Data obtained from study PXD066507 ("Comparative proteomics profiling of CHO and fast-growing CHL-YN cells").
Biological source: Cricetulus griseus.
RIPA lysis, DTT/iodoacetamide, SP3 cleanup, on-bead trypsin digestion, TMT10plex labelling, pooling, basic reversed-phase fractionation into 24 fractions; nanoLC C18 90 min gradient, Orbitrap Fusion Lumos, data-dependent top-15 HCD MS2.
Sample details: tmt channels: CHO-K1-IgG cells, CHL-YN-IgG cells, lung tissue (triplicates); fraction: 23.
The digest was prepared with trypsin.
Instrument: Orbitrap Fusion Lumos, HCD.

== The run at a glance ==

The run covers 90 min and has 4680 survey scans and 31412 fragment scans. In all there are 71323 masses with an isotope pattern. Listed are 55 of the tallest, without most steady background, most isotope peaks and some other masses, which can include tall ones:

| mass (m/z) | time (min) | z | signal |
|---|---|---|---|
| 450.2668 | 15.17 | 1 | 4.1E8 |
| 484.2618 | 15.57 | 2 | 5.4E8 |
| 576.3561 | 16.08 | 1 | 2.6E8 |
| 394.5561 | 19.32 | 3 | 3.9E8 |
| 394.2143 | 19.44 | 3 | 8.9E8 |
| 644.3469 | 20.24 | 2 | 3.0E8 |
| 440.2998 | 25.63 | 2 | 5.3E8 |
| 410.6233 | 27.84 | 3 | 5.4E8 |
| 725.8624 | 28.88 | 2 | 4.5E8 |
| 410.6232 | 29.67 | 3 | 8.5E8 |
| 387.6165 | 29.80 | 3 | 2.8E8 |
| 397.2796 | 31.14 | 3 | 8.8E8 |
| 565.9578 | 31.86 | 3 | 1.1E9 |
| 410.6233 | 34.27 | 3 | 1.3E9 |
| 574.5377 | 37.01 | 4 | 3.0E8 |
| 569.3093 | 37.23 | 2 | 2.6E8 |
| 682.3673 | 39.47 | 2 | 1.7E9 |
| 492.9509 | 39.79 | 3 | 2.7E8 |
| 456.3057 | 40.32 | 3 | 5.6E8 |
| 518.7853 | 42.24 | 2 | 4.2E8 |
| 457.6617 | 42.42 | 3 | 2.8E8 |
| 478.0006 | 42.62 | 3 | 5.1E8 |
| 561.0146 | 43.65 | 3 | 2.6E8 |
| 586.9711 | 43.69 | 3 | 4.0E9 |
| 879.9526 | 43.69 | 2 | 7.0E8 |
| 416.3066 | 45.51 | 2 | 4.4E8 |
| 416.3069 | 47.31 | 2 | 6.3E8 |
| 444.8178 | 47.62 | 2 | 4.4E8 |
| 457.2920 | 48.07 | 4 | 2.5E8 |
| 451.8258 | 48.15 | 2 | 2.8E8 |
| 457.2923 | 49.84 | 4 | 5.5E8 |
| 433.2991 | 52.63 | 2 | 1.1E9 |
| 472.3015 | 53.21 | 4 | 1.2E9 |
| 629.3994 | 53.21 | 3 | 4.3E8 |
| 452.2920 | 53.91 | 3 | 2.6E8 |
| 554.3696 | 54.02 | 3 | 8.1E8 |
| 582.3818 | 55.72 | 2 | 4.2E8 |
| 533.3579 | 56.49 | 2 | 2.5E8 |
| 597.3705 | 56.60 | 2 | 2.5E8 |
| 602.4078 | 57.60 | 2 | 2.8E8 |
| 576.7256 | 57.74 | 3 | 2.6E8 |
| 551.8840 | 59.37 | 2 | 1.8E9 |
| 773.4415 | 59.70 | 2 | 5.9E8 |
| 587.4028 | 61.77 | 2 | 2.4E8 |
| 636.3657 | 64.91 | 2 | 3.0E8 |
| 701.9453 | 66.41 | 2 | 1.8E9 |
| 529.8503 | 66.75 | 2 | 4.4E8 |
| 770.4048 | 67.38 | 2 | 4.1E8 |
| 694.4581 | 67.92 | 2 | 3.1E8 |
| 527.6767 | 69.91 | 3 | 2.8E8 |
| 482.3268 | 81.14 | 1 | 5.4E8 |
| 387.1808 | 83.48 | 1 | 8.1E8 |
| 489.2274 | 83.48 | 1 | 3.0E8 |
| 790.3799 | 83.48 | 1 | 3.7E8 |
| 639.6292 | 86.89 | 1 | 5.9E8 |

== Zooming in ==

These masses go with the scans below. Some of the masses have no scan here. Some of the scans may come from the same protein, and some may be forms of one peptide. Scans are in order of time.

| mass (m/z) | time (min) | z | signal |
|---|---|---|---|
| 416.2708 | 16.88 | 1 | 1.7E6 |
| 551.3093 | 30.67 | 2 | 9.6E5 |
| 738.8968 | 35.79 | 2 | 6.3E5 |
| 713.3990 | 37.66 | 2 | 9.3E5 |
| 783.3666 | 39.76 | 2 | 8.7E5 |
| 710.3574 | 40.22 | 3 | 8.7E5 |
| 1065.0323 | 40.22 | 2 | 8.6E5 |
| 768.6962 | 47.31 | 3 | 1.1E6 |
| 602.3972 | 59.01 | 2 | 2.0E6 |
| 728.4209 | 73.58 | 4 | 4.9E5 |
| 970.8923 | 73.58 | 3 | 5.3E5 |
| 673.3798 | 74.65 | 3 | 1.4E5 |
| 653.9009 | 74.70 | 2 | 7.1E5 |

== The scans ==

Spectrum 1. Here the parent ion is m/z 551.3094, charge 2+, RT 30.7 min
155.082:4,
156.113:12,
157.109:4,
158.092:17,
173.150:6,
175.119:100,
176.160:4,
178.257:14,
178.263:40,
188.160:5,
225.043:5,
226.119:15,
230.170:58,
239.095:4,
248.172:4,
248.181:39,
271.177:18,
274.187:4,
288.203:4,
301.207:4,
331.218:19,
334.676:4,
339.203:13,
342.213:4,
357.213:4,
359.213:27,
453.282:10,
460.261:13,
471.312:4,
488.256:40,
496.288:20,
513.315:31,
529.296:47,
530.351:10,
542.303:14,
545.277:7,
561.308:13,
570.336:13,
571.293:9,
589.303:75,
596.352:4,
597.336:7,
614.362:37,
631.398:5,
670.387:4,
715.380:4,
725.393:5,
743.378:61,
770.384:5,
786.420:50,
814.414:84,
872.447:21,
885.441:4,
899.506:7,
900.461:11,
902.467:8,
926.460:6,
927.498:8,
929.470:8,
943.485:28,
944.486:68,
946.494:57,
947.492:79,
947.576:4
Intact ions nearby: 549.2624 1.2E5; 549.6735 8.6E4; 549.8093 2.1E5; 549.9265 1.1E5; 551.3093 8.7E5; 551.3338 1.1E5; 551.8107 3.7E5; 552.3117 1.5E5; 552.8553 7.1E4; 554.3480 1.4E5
Fragment annotation:
m/z 155.082: internal-PG
m/z 157.109: y1-H2O
m/z 158.092: y1-NH3
m/z 175.119: y1
m/z 226.119: internal-PGA
m/z 230.170: whole tag
m/z 271.177: y2-NH3
m/z 288.203: y2
m/z 331.218: a1
m/z 339.203: internal-PGAL
m/z 342.213: y3-NH3
m/z 359.213: b1
m/z 460.261: a2
m/z 488.256: b2
m/z 496.288: y5-NH3
m/z 513.315: y5
m/z 542.303: precursor-H2O²⁺
m/z 561.308: a3
m/z 571.293: b3-H2O
m/z 589.303: b3
m/z 596.352: y6-H2O
m/z 597.336: y6-NH3
m/z 614.362: y6
m/z 715.380: a5
m/z 725.393: y7-H2O
m/z 743.378: b5
m/z 786.420: a6
m/z 814.414: b6
m/z 899.506: a7
m/z 927.498: b7
Possible sequences:
* [+229.1629]-EETPGALR - high, 99%
Source protein: RAB3 GTPase activating protein subunit 2 (Rab3gap2, A0A8C2LGW3)

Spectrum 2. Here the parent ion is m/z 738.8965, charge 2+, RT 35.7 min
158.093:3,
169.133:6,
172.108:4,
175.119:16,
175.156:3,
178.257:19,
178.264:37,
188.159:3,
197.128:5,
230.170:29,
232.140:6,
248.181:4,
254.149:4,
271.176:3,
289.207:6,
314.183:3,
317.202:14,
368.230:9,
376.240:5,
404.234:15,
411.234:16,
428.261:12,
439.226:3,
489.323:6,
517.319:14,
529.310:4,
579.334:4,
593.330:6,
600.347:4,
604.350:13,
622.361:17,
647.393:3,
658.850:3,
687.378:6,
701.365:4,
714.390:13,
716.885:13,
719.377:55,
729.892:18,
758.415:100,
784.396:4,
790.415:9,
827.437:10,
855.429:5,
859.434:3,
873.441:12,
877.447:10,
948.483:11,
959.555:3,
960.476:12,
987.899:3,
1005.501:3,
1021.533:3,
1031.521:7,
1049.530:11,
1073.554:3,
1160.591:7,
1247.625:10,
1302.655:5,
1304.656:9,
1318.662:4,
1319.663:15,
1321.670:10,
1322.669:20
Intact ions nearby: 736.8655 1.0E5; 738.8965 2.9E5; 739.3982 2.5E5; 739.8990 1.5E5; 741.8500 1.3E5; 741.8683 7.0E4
Fragment annotation:
m/z 158.093: y1-NH3
m/z 169.133: internal-PV-CO
m/z 175.119: y1
m/z 197.128: internal-PV
m/z 230.170: whole tag
m/z 232.140: y2
m/z 254.149: internal-PVG
m/z 289.207: a1
m/z 314.183: y3-NH3
m/z 317.202: b1
m/z 376.240: a2
m/z 404.234: b2
m/z 411.234: y4-NH3
m/z 428.261: y4
m/z 489.323: a3
m/z 517.319: b3
m/z 529.310: y5
m/z 600.347: y6
m/z 604.350: b4
m/z 687.378: y7
m/z 701.365: b5-H2O
m/z 719.377: b5
m/z 729.892: precursor-H2O²⁺
m/z 758.415: y8
m/z 790.415: b6
m/z 855.429: y9-H2O
m/z 859.434: b7-H2O
m/z 873.441: y9
m/z 877.447: b7
m/z 948.483: b8
m/z 960.476: y10
m/z 1021.533: a9
m/z 1031.521: b9-H2O
m/z 1049.530: b9
m/z 1073.554: y11
m/z 1160.591: y12
Possible sequences:
* [+229.1629]-SSLSN[+0.9840]ASATPVGR - high, 99%
Source protein: Anillin (Anln, A0A9J7JNQ8)

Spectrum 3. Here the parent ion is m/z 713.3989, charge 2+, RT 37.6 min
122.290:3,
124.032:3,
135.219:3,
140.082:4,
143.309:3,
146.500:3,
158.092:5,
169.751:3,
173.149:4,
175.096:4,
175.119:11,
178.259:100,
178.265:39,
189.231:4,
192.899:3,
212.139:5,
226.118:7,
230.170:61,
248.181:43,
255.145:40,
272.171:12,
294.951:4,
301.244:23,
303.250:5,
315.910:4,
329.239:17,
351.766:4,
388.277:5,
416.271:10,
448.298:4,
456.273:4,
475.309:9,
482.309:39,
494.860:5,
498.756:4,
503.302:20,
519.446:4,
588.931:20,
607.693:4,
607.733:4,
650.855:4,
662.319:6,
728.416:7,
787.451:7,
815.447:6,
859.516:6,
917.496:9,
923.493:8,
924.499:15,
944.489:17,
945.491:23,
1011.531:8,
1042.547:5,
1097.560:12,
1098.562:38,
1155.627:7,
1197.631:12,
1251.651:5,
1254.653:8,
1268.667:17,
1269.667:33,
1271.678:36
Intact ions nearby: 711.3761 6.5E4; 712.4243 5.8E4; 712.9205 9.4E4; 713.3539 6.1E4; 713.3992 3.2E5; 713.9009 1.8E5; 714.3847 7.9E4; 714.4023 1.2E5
Fragment annotation:
m/z 158.092: y1-NH3
m/z 175.119: y1
m/z 230.170: whole tag
m/z 255.145: y2-NH3
m/z 272.171: y2
m/z 301.244: a1
m/z 329.239: b1
m/z 388.277: a2
m/z 416.271: b2
m/z 475.309: a3
m/z 482.309: y4
m/z 503.302: b3
m/z 728.416: b5
m/z 787.451: a6
m/z 815.447: b6
m/z 923.493: y8
m/z 944.489: b7
m/z 1097.560: y10
Possible sequences:
* [+229.1629]-VSSPQSEPLPR - high, 99%
Source protein: RAB3 GTPase activating protein subunit 2 (Rab3gap2, A0A8C2LGW3)

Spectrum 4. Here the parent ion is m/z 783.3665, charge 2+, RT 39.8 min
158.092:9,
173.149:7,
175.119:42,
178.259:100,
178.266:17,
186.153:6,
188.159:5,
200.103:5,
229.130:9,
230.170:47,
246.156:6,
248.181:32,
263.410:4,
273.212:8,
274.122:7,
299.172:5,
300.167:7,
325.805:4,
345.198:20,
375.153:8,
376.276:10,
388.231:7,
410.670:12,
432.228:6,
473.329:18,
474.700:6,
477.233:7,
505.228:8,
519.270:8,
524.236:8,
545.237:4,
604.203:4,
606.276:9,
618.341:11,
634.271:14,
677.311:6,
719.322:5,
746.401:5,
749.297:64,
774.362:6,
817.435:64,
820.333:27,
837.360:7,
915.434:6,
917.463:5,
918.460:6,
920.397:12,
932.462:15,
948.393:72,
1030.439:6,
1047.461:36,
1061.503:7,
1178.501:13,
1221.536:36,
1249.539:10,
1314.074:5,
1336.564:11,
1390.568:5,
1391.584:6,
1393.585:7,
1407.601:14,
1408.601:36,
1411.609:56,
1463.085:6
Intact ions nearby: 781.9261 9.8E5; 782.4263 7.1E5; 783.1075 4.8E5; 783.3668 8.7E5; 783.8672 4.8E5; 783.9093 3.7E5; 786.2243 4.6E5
Fragment annotation:
m/z 158.092: y1-NH3
m/z 175.119: y1
m/z 200.103: internal-AQ
m/z 229.130: y2-NH3
m/z 230.170: whole tag
m/z 246.156: y2
m/z 274.122: internal-MAA
m/z 299.172: internal-AQV
m/z 300.167: y3-NH3
m/z 345.198: b1
m/z 388.231: y4
m/z 477.233: a2
m/z 505.228: b2
m/z 519.270: y5
m/z 606.276: a3
m/z 618.341: y6
m/z 634.271: b3
m/z 746.401: y7
m/z 749.297: b4
m/z 774.362: precursor-H2O²⁺
m/z 817.435: y8
m/z 820.333: b5
m/z 915.434: y9-NH3
m/z 920.397: a6
m/z 932.462: y9
m/z 948.393: b6
m/z 1030.439: b7-NH3
m/z 1047.461: b7
m/z 1061.503: y10
m/z 1178.501: b8
m/z 1221.536: y11
m/z 1249.539: b9
Possible sequences:
* [+229.1629]-DC[+57.0215]EDAQVMAAAR - high, 99%
Source protein: Antigen peptide transporter 2 (H671_1g3227, A0A061IH93)

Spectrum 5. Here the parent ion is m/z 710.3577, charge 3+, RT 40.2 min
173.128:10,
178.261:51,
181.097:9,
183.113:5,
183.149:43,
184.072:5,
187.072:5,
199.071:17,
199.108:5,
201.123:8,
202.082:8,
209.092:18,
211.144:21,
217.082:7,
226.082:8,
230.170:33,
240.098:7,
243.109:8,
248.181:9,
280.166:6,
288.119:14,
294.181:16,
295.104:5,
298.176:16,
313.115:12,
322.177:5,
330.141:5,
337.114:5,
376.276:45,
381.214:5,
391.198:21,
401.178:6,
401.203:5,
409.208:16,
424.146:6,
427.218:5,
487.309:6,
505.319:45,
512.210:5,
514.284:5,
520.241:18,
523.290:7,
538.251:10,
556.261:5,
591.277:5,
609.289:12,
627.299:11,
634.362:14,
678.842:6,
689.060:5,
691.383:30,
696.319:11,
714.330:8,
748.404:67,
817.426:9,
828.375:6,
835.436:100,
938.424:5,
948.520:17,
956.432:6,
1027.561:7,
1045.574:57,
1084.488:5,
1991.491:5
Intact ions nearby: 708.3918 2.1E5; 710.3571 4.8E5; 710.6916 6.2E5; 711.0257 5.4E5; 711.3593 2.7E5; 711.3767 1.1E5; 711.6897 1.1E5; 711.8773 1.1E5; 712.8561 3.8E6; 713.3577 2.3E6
Fragment annotation:
m/z 173.128: internal-LS-CO
m/z 183.113: internal-LS-H2O
m/z 183.149: internal-PL-CO
m/z 184.072: internal-SN-H2O
m/z 187.072: internal-GE
m/z 199.071: internal-SE-H2O
m/z 199.108: a2
m/z 201.123: internal-LS
m/z 202.082: internal-SN
m/z 209.092: b2-H2O
m/z 211.144: internal-PL
m/z 217.082: internal-SE
m/z 230.170: whole tag
m/z 243.109: internal-NQ
m/z 280.166: internal-PLS-H2O
m/z 288.119: internal-SEA
m/z 298.176: internal-PLS
m/z 322.177: b3-H2O
m/z 330.141: internal-SNQ
m/z 376.276: y1
m/z 401.178: internal-ASNQ
m/z 401.203: internal-LSEA
m/z 409.208: b4-H2O
m/z 427.218: b4
m/z 487.309: y2-H2O
m/z 505.319: y2
m/z 514.284: y8-H2O²⁺
m/z 523.290: y8²⁺
m/z 538.251: b5-H2O
m/z 556.261: b5
m/z 609.289: b6-H2O
m/z 627.299: b6
m/z 634.362: y3
m/z 691.383: y4
m/z 696.319: b7-H2O
m/z 714.330: b7
m/z 748.404: y5
m/z 817.426: y6-H2O
m/z 828.375: b8
m/z 835.436: y6
m/z 938.424: b9-H2O
m/z 948.520: y7
m/z 956.432: b9
m/z 1027.561: y8-H2O
m/z 1045.574: y8
m/z 1084.488: b10
Possible sequences:
* EPLSEASNQQPLSGGEEK[+229.1629] - high, 99%
Source protein: Anillin (Anln, A0A9J7JNQ8)

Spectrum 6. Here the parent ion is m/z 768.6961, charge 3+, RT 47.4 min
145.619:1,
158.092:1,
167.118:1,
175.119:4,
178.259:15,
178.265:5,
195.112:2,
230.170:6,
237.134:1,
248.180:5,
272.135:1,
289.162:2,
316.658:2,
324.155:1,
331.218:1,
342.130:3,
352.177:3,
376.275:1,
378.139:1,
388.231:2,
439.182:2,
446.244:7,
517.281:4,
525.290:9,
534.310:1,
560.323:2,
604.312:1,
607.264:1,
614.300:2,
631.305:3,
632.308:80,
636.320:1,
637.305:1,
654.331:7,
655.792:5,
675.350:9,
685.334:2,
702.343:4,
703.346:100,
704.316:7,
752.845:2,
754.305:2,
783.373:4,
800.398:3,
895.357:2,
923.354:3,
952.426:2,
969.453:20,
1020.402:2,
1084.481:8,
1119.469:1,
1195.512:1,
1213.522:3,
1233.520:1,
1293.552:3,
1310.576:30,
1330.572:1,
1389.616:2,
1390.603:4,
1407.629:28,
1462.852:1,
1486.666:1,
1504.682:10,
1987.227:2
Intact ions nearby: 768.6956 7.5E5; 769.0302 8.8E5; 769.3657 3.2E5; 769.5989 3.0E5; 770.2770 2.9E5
Fragment annotation:
m/z 158.092: y1-NH3
m/z 167.118: internal-PP-CO
m/z 175.119: y1
m/z 195.112: internal-PP
m/z 230.170: whole tag
m/z 237.134: internal-HV
m/z 272.135: y2-NH3
m/z 289.162: y2
m/z 324.155: internal-PPE
m/z 331.218: b1
m/z 342.130: internal-PED
m/z 388.231: y3
m/z 439.182: internal-PPED
m/z 446.244: b2
m/z 517.281: b3
m/z 525.290: y4
m/z 604.312: a4
m/z 607.264: y9²⁺
m/z 614.300: b4-H2O
m/z 632.308: b4
m/z 636.320: y5-H2O
m/z 637.305: y5-NH3
m/z 654.331: y5
m/z 655.792: y10²⁺
m/z 675.350: a5
m/z 685.334: b5-H2O
m/z 703.346: b5
m/z 704.316: y11²⁺
m/z 752.845: y12²⁺
m/z 754.305: internal-PPEDWE
m/z 783.373: y6
m/z 800.398: b6
m/z 952.426: y7-NH3
m/z 969.453: y7
m/z 1084.481: y8
m/z 1195.512: y9-H2O
m/z 1213.522: y9
m/z 1293.552: y10-NH3
m/z 1310.576: y10
m/z 1389.616: y11-H2O
m/z 1390.603: y11-NH3
m/z 1407.629: y11
m/z 1486.666: y12-H2O
m/z 1504.682: y12
Possible sequences:
* [+229.1629]-TDADAPPPPEDWEEHVNR - high, 99%
Source protein: KAT8 regulatory NSL complex subunit 3 (Kansl3, A0A8C2LDG4)

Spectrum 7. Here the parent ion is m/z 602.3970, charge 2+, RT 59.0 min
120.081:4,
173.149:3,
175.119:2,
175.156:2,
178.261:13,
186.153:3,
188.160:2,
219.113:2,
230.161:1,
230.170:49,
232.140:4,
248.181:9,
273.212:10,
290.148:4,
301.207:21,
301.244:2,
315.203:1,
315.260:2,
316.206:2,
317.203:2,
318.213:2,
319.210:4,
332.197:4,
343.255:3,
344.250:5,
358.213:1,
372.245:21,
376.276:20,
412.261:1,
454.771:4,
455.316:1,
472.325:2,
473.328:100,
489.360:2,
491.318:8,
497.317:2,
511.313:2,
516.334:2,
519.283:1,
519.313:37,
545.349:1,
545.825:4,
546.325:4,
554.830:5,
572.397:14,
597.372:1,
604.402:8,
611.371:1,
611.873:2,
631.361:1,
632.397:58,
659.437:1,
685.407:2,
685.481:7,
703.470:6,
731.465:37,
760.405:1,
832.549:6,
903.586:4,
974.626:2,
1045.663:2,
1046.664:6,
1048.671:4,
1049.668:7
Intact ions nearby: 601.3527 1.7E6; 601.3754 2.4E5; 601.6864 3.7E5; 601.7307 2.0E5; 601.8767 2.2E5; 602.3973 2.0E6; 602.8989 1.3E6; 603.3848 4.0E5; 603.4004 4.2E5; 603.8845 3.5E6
Fragment annotation:
m/z 120.081: Imm-F
m/z 219.113: internal-AF
m/z 230.170: whole tag
m/z 273.212: a1
m/z 301.207: b1
m/z 332.197: internal-AFL
m/z 344.250: a2
m/z 372.245: b2
m/z 376.276: y1
m/z 455.316: y2-H2O
m/z 473.328: y2
m/z 491.318: a3
m/z 519.313: b3
m/z 572.397: y3
m/z 604.402: a4
m/z 632.397: b4
m/z 685.481: y4
m/z 703.470: a5
m/z 731.465: b5
m/z 832.549: y5
m/z 903.586: y6
Possible sequences:
* [+229.1629]-AAFLVPK[+229.1629] - high, 99%
Source protein: RAB3 GTPase activating protein subunit 2 (Rab3gap2, A0A8C2LGW3)

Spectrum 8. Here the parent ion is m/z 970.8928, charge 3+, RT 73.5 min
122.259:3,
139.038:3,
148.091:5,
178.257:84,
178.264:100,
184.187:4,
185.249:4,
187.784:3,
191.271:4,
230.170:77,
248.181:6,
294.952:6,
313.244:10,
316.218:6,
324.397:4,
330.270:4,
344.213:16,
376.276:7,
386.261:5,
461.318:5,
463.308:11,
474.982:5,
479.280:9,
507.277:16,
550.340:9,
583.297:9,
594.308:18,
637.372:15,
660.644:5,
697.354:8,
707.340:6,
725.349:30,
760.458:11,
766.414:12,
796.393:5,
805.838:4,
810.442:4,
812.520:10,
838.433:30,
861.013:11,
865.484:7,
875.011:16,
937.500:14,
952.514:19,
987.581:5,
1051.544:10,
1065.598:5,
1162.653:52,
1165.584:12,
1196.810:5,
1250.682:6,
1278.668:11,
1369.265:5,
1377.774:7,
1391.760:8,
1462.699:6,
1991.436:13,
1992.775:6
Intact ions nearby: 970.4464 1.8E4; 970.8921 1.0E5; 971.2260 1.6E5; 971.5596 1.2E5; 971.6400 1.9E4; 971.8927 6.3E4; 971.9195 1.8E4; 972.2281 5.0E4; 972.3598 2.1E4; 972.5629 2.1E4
Fragment annotation:
m/z 230.170: whole tag
m/z 316.218: a1
m/z 344.213: b1
m/z 376.276: y1
m/z 463.308: y2
m/z 479.280: a2
m/z 507.277: b2
m/z 550.340: y3
m/z 594.308: b3
m/z 637.372: y4
m/z 697.354: a4
m/z 707.340: b4-H2O
m/z 725.349: b4
m/z 760.458: y10²⁺
m/z 766.414: y5
m/z 810.442: a5
m/z 838.433: b5
m/z 865.484: y6
m/z 875.011: b11²⁺
m/z 937.500: b6
m/z 952.514: y7
m/z 987.581: y14²⁺
m/z 1051.544: b7
m/z 1065.598: y8
m/z 1162.653: y9
m/z 1165.584: b8
m/z 1250.682: a9
m/z 1278.668: b9
m/z 1391.760: b10
Possible sequences:
* [+229.1629]-NYSMIVNNLLK[+229.1629]PISVESSSK[+229.1629] - high, 99%
Source protein: Calcyclin-binding protein (Cacybp, A0A8C2MRA1)

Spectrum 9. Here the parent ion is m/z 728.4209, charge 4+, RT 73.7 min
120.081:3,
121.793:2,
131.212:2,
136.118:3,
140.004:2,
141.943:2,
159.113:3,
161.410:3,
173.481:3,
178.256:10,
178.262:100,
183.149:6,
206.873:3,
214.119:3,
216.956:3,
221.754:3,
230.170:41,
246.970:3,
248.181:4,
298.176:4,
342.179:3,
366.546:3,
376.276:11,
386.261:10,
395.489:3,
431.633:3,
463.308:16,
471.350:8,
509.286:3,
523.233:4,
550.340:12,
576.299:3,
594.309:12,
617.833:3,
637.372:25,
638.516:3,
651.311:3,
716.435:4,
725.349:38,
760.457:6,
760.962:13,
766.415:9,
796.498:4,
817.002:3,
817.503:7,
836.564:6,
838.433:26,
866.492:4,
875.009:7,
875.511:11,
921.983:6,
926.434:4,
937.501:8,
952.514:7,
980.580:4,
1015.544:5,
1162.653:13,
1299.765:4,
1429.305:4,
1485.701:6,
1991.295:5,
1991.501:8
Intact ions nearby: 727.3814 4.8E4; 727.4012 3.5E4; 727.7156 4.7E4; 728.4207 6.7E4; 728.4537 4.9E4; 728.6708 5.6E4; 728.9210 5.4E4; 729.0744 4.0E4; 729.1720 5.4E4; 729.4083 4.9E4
The same neutral mass as scan 8, at another charge and at about the same time. The peaks in common include that scan's y1, y2, y3, y4, y5, y7, y9 and y10²⁺.
Fragment annotation:
m/z 230.170: whole tag
m/z 298.176: internal-PIS
m/z 342.179: internal-NNL
m/z 376.276: y1
m/z 463.308: y2
m/z 550.340: y3
m/z 576.299: b3-H2O
m/z 594.309: b3
m/z 637.372: y4
m/z 725.349: b4
m/z 760.457: y10²⁺
m/z 766.415: y5
m/z 817.002: y11²⁺
m/z 838.433: b5
m/z 866.492: b11-NH3²⁺
m/z 875.009: b11²⁺
m/z 875.511: b11²⁺ M+1
m/z 937.501: b6
m/z 952.514: y7
m/z 1162.653: y9
Possible sequences:
* [+229.1629]-NYSMIVNNLLK[+229.1629]PISVESSSK[+229.1629] - high, 99%
Source protein: Calcyclin-binding protein (Cacybp, A0A8C2MRA1)

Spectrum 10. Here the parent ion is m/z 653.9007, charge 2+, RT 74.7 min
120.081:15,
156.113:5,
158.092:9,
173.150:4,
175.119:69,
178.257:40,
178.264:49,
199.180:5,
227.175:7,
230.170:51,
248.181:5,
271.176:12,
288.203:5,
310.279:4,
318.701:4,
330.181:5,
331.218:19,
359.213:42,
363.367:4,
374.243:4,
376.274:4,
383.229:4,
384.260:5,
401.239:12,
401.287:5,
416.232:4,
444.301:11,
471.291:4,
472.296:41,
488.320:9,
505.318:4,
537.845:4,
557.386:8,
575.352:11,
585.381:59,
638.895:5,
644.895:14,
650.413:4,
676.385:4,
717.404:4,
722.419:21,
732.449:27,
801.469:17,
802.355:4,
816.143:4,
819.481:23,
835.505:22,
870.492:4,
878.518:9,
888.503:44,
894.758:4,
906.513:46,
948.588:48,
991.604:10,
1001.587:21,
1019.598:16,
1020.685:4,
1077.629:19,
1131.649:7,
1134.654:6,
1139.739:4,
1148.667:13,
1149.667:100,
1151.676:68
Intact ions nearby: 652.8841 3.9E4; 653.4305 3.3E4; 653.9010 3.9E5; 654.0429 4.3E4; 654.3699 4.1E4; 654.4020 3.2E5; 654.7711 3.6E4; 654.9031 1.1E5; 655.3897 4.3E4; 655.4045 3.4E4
Fragment annotation:
m/z 120.081: Imm-F
m/z 158.092: y1-NH3
m/z 175.119: y1
m/z 199.180: internal-LL-CO
m/z 227.175: internal-LL
m/z 230.170: whole tag
m/z 271.176: y2-NH3
m/z 288.203: y2
m/z 331.218: a1
m/z 359.213: b1
m/z 374.243: internal-LLF
m/z 384.260: y3-NH3
m/z 401.239: internal-SSLL
m/z 401.287: y3
m/z 444.301: a2
m/z 471.291: y4-NH3
m/z 472.296: b2
m/z 488.320: y4
m/z 557.386: a3
m/z 575.352: y5
m/z 585.381: b3
m/z 644.895: precursor-H2O²⁺
m/z 722.419: y6
m/z 732.449: b4
m/z 801.469: b5-H2O
m/z 819.481: b5
m/z 835.505: y7
m/z 878.518: a6
m/z 888.503: b6-H2O
m/z 906.513: b6
m/z 948.588: y8
m/z 991.604: a7
m/z 1001.587: b7-H2O
m/z 1019.598: b7
Possible sequences:
* [+229.1629]-ELLFSSLLR - high, 99%
Source protein: Antigen peptide transporter 2 (H671_1g3227, A0A061IH93)

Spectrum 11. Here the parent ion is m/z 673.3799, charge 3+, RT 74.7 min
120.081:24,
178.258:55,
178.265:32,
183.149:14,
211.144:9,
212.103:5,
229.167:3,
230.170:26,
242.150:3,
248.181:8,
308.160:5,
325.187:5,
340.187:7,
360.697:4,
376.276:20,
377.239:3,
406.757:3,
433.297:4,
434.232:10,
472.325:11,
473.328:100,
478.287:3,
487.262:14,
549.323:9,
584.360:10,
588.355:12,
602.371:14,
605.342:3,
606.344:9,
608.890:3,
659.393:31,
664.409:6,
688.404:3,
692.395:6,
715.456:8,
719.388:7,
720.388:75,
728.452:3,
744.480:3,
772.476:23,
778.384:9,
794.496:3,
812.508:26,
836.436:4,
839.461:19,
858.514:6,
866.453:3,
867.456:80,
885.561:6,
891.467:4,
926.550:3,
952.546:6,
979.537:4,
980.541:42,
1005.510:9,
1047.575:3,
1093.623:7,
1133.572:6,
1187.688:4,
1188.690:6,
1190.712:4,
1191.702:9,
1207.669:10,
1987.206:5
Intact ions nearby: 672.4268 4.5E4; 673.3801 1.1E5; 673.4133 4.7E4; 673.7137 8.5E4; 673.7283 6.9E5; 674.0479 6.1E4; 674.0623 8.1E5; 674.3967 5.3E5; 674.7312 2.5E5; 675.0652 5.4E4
Fragment annotation:
m/z 230.170: whole tag
m/z 308.160: y6²⁺
m/z 487.262: y5
m/z 588.355: b4
m/z 659.393: b5
m/z 744.480: a6
m/z 772.476: b6
m/z 778.384: y7
m/z 885.561: b7
m/z 891.467: y8
m/z 1005.510: y9
m/z 1133.572: y10
Possible sequences:
* [+229.1629]-STVAALLQNLYQPTGGR - fairly high, 90%
Source protein: Antigen peptide transporter 2 (H671_1g3227, A0A061IH93)
Probable second peptide in the scan: [+229.1629]-FTAGNFLINPLEPK[+229.1629], charge 3, m/z 673.73; its peaks: y1 376.276, y2 473.328, b2 478.287, b3 549.323, y3 602.371, b4 606.344, y4 715.456, b5 720.388, y5 812.508, b6 867.456, y6 926.550, b7 980.541, b8 1093.623, b9 1207.669

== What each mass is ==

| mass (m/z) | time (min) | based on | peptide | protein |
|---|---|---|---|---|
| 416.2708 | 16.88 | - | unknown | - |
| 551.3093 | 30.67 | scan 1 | [+229.1629]-EETPGALR | Rab3gap2 |
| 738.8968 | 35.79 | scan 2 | [+229.1629]-SSLSN[+0.9840]ASATPVGR | Anln |
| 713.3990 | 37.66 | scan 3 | [+229.1629]-VSSPQSEPLPR | Rab3gap2 |
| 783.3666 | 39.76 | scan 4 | [+229.1629]-DC[+57.0215]EDAQVMAAAR | Antigen peptide transporter 2 (A0A061IH93) |
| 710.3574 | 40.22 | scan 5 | EPLSEASNQQPLSGGEEK[+229.1629] | Anln |
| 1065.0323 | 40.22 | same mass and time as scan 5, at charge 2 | EPLSEASNQQPLSGGEEK[+229.1629] | Anln |
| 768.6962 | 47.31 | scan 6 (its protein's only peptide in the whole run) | [+229.1629]-TDADAPPPPEDWEEHVNR | Kansl3 (rests on one peptide) |
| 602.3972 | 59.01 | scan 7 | [+229.1629]-AAFLVPK[+229.1629] | Rab3gap2 |
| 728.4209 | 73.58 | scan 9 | [+229.1629]-NYSMIVNNLLK[+229.1629]PISVESSSK[+229.1629] | Cacybp |
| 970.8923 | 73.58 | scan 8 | [+229.1629]-NYSMIVNNLLK[+229.1629]PISVESSSK[+229.1629] | Cacybp |
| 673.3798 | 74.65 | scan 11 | [+229.1629]-STVAALLQNLYQPTGGR | Antigen peptide transporter 2 (A0A061IH93) |
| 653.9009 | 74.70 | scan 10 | [+229.1629]-ELLFSSLLR | Antigen peptide transporter 2 (A0A061IH93) |

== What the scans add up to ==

- Scans 1, 3 and 7: 3 peptides of RAB3 GTPase activating protein subunit 2 (Rab3gap2, A0A8C2LGW3). These scans cover residues 27-34, 96-102 and 913-923 of its 1389 residues.
- Scans 2 and 5: 2 peptides of Anillin (Anln, A0A9J7JNQ8). These scans cover residues 42-59 and 185-197 of its 1139 residues.
- Scans 4, 10 and 11: 3 peptides of Antigen peptide transporter 2 (H671_1g3227, A0A061IH93). These scans cover residues 227-235, 444-460 and 504-515 of its 854 residues.